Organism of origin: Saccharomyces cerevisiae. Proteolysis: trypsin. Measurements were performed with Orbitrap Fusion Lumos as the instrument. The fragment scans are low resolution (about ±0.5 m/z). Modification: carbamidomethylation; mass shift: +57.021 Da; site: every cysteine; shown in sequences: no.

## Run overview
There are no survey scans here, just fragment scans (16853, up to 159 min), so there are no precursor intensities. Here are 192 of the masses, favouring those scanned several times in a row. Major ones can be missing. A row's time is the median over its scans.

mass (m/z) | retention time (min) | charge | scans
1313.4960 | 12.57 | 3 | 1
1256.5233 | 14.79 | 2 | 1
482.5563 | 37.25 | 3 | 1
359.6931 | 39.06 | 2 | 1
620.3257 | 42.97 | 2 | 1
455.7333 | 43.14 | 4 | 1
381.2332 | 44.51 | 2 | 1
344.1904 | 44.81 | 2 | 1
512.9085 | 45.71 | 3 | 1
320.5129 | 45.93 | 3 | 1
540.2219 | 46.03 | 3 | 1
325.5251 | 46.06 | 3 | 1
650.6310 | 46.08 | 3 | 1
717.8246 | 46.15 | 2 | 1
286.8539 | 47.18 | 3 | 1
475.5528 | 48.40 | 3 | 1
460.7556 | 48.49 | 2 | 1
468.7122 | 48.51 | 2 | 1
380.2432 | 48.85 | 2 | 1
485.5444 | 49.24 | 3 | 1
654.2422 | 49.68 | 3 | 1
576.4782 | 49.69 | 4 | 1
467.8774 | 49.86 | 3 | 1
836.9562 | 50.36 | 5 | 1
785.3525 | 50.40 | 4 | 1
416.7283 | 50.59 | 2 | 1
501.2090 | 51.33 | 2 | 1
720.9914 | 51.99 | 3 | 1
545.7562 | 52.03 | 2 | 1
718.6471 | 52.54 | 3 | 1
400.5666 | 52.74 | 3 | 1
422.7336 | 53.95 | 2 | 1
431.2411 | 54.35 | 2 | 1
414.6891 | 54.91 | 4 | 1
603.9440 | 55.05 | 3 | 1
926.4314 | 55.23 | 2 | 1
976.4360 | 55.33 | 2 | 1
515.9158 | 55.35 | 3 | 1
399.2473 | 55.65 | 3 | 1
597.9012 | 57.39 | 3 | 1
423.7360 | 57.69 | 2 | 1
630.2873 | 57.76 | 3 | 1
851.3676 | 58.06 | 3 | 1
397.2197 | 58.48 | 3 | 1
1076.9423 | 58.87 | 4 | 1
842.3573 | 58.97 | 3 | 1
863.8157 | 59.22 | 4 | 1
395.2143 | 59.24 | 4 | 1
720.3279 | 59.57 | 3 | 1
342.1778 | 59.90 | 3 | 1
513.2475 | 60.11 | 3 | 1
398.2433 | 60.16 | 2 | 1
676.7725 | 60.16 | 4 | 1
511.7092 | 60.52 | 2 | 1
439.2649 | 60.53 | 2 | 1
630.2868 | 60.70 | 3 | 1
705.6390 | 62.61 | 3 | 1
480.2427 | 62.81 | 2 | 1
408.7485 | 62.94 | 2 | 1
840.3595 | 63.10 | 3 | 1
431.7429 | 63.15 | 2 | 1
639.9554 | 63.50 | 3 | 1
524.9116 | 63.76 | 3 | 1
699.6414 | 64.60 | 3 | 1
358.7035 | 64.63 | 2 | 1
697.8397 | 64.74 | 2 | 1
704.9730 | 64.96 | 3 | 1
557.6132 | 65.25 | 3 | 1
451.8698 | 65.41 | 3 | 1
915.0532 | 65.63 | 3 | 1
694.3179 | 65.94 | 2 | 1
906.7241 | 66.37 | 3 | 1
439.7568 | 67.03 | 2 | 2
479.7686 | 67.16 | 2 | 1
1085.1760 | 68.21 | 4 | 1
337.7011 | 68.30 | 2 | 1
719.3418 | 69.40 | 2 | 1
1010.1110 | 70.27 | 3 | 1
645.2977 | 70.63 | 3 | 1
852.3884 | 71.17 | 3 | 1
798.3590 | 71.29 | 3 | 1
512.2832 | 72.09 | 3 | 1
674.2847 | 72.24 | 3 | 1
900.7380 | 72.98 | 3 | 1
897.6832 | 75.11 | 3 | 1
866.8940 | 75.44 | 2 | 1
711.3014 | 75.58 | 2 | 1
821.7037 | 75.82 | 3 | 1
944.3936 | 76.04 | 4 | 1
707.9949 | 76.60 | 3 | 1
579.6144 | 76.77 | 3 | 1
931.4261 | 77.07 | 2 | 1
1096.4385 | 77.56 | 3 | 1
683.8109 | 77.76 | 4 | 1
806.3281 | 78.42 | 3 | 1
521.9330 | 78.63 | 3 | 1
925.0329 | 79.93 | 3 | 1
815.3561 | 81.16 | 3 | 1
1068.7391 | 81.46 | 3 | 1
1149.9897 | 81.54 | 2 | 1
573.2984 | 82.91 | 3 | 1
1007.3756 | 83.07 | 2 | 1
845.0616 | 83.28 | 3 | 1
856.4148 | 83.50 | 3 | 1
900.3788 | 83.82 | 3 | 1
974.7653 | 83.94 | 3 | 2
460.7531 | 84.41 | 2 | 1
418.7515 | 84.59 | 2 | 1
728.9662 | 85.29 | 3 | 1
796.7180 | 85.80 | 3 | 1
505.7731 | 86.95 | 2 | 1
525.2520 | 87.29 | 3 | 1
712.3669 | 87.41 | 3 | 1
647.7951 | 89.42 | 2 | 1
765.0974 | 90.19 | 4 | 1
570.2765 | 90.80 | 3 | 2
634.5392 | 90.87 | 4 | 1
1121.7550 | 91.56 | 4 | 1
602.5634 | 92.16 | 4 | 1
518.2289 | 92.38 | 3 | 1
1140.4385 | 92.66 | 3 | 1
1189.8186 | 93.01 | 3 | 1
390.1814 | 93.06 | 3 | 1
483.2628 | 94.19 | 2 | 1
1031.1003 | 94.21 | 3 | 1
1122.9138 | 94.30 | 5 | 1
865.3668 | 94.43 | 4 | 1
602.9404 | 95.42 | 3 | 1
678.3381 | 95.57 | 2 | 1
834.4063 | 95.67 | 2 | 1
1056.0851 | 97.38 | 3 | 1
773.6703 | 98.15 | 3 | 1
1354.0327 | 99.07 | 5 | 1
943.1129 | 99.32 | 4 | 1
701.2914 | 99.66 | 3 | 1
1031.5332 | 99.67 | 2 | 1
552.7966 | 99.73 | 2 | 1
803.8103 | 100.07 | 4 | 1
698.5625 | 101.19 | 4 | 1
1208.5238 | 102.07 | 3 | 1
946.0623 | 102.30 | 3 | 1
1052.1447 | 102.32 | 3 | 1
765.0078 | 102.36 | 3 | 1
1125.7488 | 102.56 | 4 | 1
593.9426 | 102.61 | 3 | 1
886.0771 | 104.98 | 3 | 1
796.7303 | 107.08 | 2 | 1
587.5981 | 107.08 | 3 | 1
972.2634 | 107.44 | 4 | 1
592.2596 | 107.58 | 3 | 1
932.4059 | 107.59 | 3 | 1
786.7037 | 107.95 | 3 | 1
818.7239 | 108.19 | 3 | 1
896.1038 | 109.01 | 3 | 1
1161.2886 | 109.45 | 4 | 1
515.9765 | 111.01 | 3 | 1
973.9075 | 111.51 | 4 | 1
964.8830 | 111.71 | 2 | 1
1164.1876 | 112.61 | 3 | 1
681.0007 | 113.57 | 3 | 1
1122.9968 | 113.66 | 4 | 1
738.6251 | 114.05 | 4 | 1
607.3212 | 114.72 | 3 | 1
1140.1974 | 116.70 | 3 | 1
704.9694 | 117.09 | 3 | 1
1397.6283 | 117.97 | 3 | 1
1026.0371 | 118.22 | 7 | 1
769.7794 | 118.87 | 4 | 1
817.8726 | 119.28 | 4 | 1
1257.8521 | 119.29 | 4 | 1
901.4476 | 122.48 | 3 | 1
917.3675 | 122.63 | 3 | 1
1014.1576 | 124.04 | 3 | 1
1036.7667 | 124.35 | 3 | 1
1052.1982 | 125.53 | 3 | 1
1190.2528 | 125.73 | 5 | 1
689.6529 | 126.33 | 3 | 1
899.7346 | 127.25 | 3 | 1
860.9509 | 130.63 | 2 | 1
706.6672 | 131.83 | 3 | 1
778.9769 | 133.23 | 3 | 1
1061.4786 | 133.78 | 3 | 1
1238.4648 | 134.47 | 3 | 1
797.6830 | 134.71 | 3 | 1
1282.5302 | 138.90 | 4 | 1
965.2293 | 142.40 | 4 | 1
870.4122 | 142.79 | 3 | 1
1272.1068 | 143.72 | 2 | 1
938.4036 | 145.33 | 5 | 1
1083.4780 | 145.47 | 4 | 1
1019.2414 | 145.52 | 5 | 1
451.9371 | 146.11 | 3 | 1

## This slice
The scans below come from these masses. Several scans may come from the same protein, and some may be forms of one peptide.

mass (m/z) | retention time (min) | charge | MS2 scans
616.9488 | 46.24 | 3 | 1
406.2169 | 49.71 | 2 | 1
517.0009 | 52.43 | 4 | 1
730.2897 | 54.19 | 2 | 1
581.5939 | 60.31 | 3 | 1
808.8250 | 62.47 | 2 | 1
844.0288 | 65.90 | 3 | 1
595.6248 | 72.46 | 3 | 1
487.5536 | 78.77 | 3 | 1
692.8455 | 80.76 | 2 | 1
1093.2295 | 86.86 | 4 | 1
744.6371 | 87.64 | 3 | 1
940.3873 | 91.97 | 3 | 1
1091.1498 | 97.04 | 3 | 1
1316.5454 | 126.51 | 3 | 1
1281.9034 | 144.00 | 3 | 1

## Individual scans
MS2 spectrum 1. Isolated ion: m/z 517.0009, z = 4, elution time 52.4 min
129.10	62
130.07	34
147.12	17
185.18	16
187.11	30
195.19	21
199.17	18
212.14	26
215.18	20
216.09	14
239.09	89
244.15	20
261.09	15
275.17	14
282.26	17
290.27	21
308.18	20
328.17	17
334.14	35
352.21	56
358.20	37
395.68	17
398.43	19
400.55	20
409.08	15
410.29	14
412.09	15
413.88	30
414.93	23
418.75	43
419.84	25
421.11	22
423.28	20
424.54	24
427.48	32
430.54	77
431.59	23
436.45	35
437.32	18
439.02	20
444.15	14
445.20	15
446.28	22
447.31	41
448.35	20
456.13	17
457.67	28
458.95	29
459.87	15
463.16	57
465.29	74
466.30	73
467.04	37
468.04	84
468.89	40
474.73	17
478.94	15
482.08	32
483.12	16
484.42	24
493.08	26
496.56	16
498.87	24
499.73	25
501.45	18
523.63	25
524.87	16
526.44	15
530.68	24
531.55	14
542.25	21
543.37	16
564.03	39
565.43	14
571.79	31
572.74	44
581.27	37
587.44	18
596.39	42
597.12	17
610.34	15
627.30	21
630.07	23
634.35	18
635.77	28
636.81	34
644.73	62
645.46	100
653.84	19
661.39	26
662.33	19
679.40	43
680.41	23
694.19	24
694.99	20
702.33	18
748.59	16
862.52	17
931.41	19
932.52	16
Peptide: HTILVDPNNRQHDS(ph)PNK 0.99
Source protein: Pheromone-processing carboxypeptidase KEX1 (KEX1, P09620)
Interpreted peaks: y1-H2O 129.10, y1 147.12, b2 239.09, y2-NH3 244.15, y2 261.09, b3-H2O 334.14, b3 352.21, y3 358.20, b4-H2O 447.31, y11^3+ 463.16, b4 465.29, y5-H3PO4 542.25, b10^2+ 581.27, y10^2+ 645.46, b6-H2O 661.39, b6 679.40, b6 isotope 680.41

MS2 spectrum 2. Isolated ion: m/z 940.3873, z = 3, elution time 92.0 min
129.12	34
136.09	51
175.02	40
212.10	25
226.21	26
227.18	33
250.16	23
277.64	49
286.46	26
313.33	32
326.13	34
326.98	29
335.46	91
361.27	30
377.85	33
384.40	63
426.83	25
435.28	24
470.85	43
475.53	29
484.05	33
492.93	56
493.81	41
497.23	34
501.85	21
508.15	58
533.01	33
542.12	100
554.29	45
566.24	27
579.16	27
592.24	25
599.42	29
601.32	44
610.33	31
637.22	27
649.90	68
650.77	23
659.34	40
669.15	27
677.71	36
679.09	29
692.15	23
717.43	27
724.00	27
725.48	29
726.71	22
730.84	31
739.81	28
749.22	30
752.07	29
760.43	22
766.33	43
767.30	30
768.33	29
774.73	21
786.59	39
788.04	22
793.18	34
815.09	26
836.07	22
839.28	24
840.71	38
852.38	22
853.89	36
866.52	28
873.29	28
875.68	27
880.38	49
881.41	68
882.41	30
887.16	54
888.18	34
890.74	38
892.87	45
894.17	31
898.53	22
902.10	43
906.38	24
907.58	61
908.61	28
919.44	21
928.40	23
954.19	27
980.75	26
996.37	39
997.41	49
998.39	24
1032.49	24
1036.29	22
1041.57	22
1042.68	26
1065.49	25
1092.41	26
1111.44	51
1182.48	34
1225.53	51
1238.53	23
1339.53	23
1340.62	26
Peptide: ARRTS(ph)DLSDFSYNNDDDEEFGER isolated at M+1 0.55 or ARRT(ph)SDLSDFSYNNDDDEEFGER isolated at M+1 0.35 or ARRTSDLS(ph)DFSYNNDDDEEFGER isolated at M+1 0.05
Too few site-determining ions to place the modification firmly.
Source protein: Glycerol uptake/efflux facilitator protein (FPS1, P23900)
Interpreted peaks, taking the likeliest candidate: imm(Y) 136.09, y1 175.02, b5-H3PO4^2+ 277.64, b6-H3PO4^2+ 335.46, y3 361.27, b3 or b6^2+ 384.40, b8-H3PO4^2+ 435.28, b9-H3PO4^2+ 492.93, y4 508.15, b5-H3PO4 554.29, b10-H3PO4^2+ 566.24, y5 637.22, b6-H2O or y6-NH3 749.22, y12^2+ 752.07, y6 766.33, b21^3+ 839.28, a7 852.38, b7 880.38, y7 881.41, y7 isotope 882.41, parent-H3PO4^3+ 907.58, y8 996.37, b18-H3PO4^2+ 1042.68, b9-NH3 1065.49, y9 1111.44, y10 1225.53, y11 1339.53

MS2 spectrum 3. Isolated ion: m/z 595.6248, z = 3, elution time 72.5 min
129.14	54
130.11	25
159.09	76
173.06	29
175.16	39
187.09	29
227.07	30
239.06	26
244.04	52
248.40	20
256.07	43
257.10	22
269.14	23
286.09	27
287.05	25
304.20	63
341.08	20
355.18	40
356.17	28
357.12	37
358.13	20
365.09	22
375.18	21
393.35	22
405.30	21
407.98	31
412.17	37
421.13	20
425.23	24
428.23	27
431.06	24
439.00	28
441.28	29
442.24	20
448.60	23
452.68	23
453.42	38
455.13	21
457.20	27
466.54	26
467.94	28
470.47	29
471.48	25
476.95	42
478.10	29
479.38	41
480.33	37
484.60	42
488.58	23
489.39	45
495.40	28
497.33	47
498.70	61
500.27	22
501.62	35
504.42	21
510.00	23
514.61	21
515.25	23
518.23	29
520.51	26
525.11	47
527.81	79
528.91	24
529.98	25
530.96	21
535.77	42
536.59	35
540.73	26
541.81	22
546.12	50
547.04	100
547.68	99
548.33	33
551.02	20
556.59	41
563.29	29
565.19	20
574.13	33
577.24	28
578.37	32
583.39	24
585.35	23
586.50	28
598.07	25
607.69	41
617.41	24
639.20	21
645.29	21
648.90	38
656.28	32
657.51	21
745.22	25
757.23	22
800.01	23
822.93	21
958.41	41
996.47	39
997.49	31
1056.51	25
Peptide: VSSVTAAIGSS(ph)PTKDER 0.85 or VSSVTAAIGS(ph)SPTKDER 0.10
Too few site-determining ions to place the modification firmly.
Source protein: Cell division control protein 15 (CDC15, P27636)
Interpreted peaks, taking the likeliest candidate: a2 159.09, y1 175.16, b2 187.09, y2 304.20, y8^2+ 500.27, parent-H3PO4^3+ 563.29, y10^2+ 585.35, y12^2+ 656.28, y6 745.22, y15^2+ 800.01, y9 1056.51

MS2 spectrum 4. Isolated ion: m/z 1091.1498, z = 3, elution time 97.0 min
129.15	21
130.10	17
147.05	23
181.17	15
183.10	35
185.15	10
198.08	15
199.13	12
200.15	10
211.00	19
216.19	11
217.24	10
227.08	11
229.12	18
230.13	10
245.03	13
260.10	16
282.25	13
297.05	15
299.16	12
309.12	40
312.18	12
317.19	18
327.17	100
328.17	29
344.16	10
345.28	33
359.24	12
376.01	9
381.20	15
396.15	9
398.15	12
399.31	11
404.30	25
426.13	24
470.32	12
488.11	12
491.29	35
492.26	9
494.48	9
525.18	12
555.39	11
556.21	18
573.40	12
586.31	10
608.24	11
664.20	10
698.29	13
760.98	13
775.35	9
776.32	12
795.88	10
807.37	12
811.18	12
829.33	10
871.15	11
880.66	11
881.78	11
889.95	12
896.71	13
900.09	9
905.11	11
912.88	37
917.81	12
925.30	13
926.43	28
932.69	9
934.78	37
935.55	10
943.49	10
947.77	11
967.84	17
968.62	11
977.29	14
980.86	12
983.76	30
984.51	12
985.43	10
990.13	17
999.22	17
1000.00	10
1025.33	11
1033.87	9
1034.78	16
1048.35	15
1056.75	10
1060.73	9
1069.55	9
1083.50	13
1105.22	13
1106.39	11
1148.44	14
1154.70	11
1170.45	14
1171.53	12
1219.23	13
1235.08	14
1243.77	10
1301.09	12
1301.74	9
Peptide: ESQVEDMQDDEPLANEQNTS(ph)RGNISSGLK 0.60 or ESQVEDMQDDEPLANEQNT(ph)SRGNISSGLK 0.40
Too few site-determining ions to place the modification firmly.
Source protein: Essential nuclear protein 1 (ENP1, P38333)
Interpreted peaks, taking the likeliest candidate: y1 147.05, y2 260.10, y3-H2O 299.16, y3 317.19, b3-H2O 327.17, b3 345.28, y4 404.30, y5 491.29, y5 isotope 492.26, y6-H2O or y16^3+ 586.31, y8 775.35, y17^2+ or y18-H3PO4^2+ 934.78, y18^2+ 983.76, y19^2+ or y28^3+ 1048.35

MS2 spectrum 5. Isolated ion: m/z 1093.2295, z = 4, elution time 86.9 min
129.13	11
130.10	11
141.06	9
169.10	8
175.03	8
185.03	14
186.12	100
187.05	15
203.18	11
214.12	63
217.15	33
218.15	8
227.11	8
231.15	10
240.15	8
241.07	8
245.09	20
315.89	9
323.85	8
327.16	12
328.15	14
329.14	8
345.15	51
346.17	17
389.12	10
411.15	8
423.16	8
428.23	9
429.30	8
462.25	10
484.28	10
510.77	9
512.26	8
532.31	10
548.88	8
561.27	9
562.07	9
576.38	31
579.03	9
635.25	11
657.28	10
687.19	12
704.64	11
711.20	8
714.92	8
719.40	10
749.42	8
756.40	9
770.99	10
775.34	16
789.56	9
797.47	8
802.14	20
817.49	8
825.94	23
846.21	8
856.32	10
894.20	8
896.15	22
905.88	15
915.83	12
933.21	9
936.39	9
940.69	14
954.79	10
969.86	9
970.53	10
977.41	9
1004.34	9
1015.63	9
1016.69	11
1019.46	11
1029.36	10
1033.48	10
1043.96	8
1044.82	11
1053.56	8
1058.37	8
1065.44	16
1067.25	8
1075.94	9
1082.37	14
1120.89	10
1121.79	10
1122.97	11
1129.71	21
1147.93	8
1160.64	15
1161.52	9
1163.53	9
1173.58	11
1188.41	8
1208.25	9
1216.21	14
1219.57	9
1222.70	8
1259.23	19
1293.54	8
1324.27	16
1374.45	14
Peptide: NVMITTDDDSDQDATTESGDKPKENLEEEEQEAQNEEGK isolated at M+1 0.90
Source protein: Pheromone-processing carboxypeptidase KEX1 (KEX1, P09620)
Interpreted peaks: y1-H2O 129.13, y1-NH3 130.10, a2 or y2-H2O 186.12, b2 214.12, b3-H2O 327.16, b3-NH3 328.15, b3 345.15, y4 462.25, y5 576.38, y7 or b7 775.34, a9 977.41, y18^2+ 1065.44, y19^2+ 1129.71, y10 1161.52, b33^3+ 1222.70, y22^2+ 1259.23, y24^2+ 1374.45

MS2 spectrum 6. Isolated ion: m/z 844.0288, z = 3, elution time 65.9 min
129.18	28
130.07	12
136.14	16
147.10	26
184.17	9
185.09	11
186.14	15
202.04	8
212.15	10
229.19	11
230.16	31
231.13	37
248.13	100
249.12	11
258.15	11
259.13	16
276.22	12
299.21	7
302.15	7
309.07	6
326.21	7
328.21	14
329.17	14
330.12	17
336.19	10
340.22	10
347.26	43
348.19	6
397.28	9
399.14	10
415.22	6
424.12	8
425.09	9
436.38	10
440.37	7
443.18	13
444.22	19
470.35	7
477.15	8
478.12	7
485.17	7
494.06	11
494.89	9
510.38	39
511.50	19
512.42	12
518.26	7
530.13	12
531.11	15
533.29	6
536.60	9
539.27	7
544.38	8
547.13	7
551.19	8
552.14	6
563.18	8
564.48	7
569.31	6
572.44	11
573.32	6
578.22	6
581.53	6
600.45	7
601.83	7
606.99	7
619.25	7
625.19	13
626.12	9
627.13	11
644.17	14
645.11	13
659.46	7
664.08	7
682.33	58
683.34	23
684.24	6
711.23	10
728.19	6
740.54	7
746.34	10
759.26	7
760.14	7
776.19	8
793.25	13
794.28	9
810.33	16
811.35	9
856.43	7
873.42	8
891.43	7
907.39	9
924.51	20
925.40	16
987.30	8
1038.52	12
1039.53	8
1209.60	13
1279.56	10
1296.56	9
Peptide: unassigned

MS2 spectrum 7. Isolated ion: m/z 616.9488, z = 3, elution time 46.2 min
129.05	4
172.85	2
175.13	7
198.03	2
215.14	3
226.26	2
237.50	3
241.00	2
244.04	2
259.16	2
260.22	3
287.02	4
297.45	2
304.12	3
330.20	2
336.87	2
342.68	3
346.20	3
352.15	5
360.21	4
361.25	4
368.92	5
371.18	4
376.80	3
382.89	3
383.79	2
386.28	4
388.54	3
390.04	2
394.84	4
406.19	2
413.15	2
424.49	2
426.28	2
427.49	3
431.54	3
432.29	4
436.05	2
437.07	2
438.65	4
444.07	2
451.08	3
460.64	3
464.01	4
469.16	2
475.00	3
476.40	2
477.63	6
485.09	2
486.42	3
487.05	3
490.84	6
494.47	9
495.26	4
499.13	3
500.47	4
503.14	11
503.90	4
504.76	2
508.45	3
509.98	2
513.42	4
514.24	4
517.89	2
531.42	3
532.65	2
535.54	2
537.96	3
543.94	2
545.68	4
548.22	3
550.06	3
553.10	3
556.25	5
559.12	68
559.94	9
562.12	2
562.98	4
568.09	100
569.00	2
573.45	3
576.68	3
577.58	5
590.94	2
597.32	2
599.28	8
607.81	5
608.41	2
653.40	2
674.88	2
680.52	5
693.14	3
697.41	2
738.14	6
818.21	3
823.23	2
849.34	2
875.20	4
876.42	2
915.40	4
Peptide: VDCNNQELSNN(deam)KQER 0.50 or VDCNNQELSN(deam)NKQER 0.20 or VDCN(deam)NQELSNNKQER 0.10
Too few site-determining ions to place the modification firmly.
Source protein: Trehalose synthase complex regulatory subunit TPS3 (TPS3, P38426), if the peptide is right
Interpreted peaks, taking the likeliest candidate: y1 175.13, b2 215.14, y2 304.12, y3 432.29

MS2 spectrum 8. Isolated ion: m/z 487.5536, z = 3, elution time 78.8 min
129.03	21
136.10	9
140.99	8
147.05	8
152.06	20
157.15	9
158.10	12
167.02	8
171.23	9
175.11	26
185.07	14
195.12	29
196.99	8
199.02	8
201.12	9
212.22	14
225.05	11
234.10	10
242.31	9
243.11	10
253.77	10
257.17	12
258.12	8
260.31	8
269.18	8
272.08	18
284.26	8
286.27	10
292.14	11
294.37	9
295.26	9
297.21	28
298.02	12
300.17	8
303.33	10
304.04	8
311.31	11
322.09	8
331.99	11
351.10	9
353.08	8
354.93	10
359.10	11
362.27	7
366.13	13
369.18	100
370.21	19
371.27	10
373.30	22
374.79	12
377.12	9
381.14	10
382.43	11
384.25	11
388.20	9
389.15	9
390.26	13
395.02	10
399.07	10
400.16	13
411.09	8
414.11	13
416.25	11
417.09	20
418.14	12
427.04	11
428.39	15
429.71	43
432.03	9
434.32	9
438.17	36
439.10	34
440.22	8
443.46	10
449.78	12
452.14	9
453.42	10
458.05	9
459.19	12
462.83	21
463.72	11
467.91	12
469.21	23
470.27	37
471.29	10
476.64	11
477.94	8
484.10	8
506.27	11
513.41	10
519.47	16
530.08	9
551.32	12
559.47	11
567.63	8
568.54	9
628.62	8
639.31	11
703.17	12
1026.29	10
Peptide: NPNLS(ph)FDSHPPR 0.90 or NPNLSFDS(ph)HPPR 0.05
Too few site-determining ions to place the modification firmly.
Source protein: Trehalose synthase complex regulatory subunit TPS3 (TPS3, P38426)
Interpreted peaks, taking the likeliest candidate: y1 175.11, y2 272.08, y6^2+ 354.93, y3 369.18, y3 isotope 370.21, b6^2+ 377.12, y7^2+ 428.39, y4 506.27

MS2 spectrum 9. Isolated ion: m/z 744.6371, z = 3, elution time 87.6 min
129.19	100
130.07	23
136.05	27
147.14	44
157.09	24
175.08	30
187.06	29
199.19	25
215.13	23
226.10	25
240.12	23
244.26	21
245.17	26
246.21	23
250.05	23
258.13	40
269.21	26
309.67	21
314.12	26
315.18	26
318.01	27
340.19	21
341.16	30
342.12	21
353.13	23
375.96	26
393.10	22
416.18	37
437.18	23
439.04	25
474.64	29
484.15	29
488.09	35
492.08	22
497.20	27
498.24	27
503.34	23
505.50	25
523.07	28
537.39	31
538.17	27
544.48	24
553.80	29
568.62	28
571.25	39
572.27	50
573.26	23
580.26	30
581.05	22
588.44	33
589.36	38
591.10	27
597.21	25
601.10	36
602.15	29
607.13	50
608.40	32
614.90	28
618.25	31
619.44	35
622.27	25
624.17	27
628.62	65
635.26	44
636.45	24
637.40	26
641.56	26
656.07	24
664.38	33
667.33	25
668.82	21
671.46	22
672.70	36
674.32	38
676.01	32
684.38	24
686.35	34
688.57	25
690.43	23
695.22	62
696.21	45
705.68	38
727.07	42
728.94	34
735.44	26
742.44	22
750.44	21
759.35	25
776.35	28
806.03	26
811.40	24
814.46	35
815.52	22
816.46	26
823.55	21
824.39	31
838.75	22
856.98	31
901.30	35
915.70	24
Peptide: unassigned

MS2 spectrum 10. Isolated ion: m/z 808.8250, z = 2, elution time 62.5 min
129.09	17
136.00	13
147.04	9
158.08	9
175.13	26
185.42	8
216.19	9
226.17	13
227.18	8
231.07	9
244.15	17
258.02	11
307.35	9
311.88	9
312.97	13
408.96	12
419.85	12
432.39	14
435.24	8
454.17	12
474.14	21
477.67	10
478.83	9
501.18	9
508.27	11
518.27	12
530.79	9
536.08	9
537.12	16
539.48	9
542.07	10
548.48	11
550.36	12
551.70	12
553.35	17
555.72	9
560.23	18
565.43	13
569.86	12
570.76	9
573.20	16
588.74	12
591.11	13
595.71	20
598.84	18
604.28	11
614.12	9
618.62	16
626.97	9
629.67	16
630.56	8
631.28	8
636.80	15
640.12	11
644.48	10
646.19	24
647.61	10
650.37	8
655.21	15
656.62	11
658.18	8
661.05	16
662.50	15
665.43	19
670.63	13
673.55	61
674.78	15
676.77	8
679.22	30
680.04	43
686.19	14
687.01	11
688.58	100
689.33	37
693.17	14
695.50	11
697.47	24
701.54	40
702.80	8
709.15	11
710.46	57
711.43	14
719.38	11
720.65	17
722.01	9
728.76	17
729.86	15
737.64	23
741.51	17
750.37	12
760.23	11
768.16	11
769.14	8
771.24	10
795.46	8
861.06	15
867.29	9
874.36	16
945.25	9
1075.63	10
Peptide: not identified

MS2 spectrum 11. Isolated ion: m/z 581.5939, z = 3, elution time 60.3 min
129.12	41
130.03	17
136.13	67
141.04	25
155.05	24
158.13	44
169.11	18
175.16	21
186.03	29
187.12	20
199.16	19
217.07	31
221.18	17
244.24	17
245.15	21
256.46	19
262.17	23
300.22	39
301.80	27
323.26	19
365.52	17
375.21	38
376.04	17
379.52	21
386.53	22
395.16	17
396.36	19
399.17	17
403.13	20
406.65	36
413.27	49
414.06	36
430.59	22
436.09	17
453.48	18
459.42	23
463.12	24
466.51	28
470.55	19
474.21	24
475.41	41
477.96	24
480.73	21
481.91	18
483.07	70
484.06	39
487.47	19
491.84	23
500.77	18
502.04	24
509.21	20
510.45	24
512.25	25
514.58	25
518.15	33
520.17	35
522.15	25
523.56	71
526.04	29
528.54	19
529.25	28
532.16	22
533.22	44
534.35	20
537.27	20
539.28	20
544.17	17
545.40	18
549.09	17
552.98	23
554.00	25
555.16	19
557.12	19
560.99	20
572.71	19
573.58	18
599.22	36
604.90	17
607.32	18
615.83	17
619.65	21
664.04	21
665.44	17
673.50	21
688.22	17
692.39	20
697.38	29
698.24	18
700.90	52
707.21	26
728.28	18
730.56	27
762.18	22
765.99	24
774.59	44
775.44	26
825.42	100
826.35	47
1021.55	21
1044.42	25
Peptide: NADDAHT(ph)IPESHLSR 0.99
Source protein: Glycerol uptake/efflux facilitator protein (FPS1, P23900)
Interpreted peaks: a2 158.13, y1 175.16, b2 186.03, y2 262.17, y5^2+ 300.22, y3 375.21, b7^2+ 403.13, y7^2+ 413.27, b9-H3PO4^2+ or b8^2+ 459.42, y4 512.25, y13^3+ 520.17, b14^3+ or b10-H3PO4^2+ 523.56, parent-H3PO4^3+ 549.09, b10^2+ 572.71, y5 599.22, b13-H3PO4^2+ 692.39, y6 728.28, y7 825.42, y7 isotope 826.35

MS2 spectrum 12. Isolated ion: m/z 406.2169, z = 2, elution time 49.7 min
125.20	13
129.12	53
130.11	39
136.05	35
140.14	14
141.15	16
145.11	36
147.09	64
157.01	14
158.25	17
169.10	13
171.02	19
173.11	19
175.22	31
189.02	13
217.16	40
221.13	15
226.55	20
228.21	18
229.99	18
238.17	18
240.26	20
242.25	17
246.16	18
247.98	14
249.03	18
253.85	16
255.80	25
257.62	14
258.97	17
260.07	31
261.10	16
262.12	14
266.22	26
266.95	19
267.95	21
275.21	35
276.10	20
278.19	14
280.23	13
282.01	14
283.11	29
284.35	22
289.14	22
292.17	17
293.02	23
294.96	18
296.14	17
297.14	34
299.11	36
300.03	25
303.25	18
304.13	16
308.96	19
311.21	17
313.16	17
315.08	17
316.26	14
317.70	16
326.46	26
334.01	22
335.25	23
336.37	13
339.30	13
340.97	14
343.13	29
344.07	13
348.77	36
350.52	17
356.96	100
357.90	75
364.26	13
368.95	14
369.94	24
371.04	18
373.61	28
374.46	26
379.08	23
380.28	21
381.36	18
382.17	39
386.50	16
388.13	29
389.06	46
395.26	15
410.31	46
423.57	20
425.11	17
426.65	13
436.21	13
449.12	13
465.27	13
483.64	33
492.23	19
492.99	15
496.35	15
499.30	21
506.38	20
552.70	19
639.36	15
Peptide: ATSEYLK 0.90
Source protein: Glutamate synthase [NADH] (GLT1, Q12680)
Interpreted peaks: y1-H2O 129.12, imm(Y) 136.05, a2 145.11, y1 147.09, b2 173.11, b3 or y2 260.07, b4 389.06, y5 639.36

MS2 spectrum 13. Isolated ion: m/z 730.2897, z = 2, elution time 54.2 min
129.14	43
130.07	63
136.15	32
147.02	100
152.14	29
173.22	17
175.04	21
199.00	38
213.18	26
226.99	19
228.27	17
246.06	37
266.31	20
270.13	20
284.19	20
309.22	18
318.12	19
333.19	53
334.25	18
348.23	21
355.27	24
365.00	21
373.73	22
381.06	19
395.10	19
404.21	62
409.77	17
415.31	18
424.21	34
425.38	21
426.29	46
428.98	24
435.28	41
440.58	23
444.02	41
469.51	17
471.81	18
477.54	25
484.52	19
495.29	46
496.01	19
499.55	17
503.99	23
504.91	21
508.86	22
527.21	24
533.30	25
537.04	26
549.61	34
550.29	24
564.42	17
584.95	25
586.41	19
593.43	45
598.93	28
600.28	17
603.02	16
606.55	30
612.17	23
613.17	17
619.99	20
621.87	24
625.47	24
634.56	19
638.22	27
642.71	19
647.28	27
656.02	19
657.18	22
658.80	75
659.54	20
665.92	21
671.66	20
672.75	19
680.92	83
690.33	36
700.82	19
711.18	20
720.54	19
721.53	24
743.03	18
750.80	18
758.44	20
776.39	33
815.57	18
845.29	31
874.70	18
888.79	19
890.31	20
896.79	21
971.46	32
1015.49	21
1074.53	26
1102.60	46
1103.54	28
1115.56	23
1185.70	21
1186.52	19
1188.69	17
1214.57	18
Peptide: SSIS(ph)DNENEAGEK 0.80 or SS(ph)ISDNENEAGEK 0.15 or S(ph)SISDNENEAGEK 0.05
Too few site-determining ions to place the modification firmly.
Source protein: Glycerol uptake/efflux facilitator protein (FPS1, P23900)
Interpreted peaks, taking the likeliest candidate: y1-H2O 129.14, y1 or a2 147.02, b2 175.04, b3-H2O 270.13, y3 333.19, y4 404.21, y5 533.30, y6 647.28, parent-H3PO4^2+ 680.92, parent-H2O^2+ 721.53, y7 776.39, y8 890.31, y10-H3PO4 1074.53

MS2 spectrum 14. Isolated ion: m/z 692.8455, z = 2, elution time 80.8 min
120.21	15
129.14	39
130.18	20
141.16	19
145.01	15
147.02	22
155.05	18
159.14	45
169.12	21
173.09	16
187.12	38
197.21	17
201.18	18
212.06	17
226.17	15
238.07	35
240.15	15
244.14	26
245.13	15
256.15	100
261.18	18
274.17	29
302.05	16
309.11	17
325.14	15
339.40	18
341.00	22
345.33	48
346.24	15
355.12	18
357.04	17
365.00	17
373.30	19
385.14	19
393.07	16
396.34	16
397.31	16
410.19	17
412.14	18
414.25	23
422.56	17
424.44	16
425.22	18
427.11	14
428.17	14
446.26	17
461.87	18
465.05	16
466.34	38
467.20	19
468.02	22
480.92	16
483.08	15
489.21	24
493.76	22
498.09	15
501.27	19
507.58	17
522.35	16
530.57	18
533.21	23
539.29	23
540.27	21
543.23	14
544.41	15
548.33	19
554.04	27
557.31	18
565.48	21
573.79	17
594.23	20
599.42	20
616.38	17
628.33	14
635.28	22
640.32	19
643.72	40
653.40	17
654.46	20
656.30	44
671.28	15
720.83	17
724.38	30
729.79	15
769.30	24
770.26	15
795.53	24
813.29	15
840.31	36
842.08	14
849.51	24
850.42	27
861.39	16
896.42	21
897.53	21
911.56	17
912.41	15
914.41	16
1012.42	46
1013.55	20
Against scan 3, the neutral mass is about 400.18 Da lighter. Recurring here: that scan's b2. Moved by the same mass: that scan's y6 to 345.33 (y3 here), y9 to 656.30 (y6 here).
Peptide: VSSVTAAIGS(ph)SPTK 0.55 or VSSVTAAIGSS(ph)PTK 0.40
Too few site-determining ions to place the modification firmly.
Source protein: Cell division control protein 15 (CDC15, P27636)
Interpreted peaks, taking the likeliest candidate: y1-H2O 129.14, y1 147.02, a2 159.14, b2-H2O 169.12, b2 187.12, b3-H2O 256.15, b3 274.17, y3 345.33, b4-H2O 355.12, b4 373.30, a5 446.26, y5-H3PO4 501.27, y5 599.42, b7 616.38, parent-H3PO4^2+ 643.72, y6 656.30, y7-H3PO4 671.28, y7 769.30, y7 isotope 770.26, y8 840.31, y9 911.56, y10-H3PO4 914.41, y10 1012.42

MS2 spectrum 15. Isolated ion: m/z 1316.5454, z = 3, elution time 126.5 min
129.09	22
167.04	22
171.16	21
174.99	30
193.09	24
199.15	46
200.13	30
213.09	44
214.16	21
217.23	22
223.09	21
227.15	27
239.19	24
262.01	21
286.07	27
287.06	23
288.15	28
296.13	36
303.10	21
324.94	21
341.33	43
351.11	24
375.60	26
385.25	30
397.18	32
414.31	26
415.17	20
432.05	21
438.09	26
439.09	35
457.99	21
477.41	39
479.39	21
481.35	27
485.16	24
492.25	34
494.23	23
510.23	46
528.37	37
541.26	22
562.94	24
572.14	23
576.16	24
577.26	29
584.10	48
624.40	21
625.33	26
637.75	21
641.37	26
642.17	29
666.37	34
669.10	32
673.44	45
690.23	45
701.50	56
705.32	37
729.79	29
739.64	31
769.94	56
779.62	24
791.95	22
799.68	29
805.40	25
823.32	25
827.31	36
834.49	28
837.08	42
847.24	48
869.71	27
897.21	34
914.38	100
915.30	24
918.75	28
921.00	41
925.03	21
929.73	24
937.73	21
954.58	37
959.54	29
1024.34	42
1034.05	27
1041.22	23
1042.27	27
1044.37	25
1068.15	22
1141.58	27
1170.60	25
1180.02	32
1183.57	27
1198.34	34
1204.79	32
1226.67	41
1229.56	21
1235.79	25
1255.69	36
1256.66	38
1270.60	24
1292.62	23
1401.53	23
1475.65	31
Peptide: not identified

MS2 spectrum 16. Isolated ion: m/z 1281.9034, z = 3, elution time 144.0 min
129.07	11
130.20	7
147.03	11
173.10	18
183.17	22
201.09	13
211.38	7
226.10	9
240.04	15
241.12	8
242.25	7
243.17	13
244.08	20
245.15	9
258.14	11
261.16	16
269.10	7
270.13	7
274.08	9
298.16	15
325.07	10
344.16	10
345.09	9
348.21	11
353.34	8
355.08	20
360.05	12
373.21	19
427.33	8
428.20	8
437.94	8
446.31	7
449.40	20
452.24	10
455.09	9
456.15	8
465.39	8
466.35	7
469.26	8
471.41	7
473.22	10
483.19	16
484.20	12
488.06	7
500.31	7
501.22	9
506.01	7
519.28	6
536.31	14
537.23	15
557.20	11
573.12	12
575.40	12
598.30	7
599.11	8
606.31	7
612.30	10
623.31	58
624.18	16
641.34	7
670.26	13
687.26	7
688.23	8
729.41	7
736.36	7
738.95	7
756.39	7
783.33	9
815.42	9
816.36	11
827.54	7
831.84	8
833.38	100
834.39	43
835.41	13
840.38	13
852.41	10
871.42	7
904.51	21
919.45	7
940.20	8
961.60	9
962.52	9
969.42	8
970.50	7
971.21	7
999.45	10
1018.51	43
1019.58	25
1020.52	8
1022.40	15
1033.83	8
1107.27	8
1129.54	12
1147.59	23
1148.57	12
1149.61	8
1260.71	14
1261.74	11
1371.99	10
Peptide: TVS(ph)WADDLESGLGAEDDLEQDEQLEGGAPISSTSNK 0.50 or TVSWADDLES(ph)GLGAEDDLEQDEQLEGGAPISSTSNK 0.35
Too few site-determining ions to place the modification firmly.
Source protein: Pheromone-processing carboxypeptidase KEX1 (KEX1, P09620)
Interpreted peaks, taking the likeliest candidate: y1-H2O 129.07, y1 147.03, a2 173.10, b2-H2O 183.17, b2 201.09, y2-H2O 243.17, y2 261.16, b3-H3PO4 270.13, y3 348.21, y4 449.40, y5-NH3 519.28, y5 536.31, y6-NH3 606.31, y6 623.31, y6 isotope 624.18, y7 736.36, y8-H2O 815.42, y8 833.38, y8 isotope 834.39, y9 904.51, y10 961.60, b9-H3PO4 999.45, y11 1018.51, y11 isotope 1019.58, y12-H2O 1129.54, y12 1147.59, y12 isotope 1148.57, y13 1260.71, y13 isotope 1261.74

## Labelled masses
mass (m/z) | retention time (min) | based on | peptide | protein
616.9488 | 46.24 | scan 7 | VDCNNQELSNN(deam)KQER (only a guess) | TPS3, if the peptide is right
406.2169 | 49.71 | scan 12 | ATSEYLK | GLT1
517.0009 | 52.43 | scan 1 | HTILVDPNNRQHDS(ph)PNK | KEX1
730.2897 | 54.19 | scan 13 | SSIS(ph)DNENEAGEK (site uncertain) | FPS1
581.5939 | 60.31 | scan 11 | NADDAHT(ph)IPESHLSR | FPS1
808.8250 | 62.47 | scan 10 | unlabelled | -
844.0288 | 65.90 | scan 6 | unlabelled | -
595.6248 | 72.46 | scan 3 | VSSVTAAIGSS(ph)PTKDER (site uncertain) | CDC15
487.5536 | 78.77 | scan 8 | NPNLS(ph)FDSHPPR (site uncertain) | TPS3
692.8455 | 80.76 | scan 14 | VSSVTAAIGS(ph)SPTK (site uncertain) | CDC15
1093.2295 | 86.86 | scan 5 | NVMITTDDDSDQDATTESGDKPKENLEEEEQEAQNEEGK isolated at M+1 | KEX1
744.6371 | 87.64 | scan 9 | unlabelled | -
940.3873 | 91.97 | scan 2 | ARRTS(ph)DLSDFSYNNDDDEEFGER isolated at M+1 (site uncertain) | FPS1
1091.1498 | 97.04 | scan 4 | ESQVEDMQDDEPLANEQNTS(ph)RGNISSGLK (site uncertain) | ENP1
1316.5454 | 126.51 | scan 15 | unlabelled | -
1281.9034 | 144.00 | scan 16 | TVS(ph)WADDLESGLGAEDDLEQDEQLEGGAPISSTSNK (site uncertain) | KEX1

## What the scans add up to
- Scans 1, 5 and 16: 3 peptides of Pheromone-processing carboxypeptidase KEX1 (KEX1, P09620). These scans cover residues 500-538 and 647-699 of its 729 residues.
- Scans 2, 11 and 13: 3 peptides of Glycerol uptake/efflux facilitator protein (FPS1, P23900). These scans cover residues 162-176, 566-588 and 598-610 of its 669 residues.
- Scans 3 and 14: 2 peptides of Cell division control protein 15 (CDC15, P27636). These scans cover residues 936-952 of its 974 residues.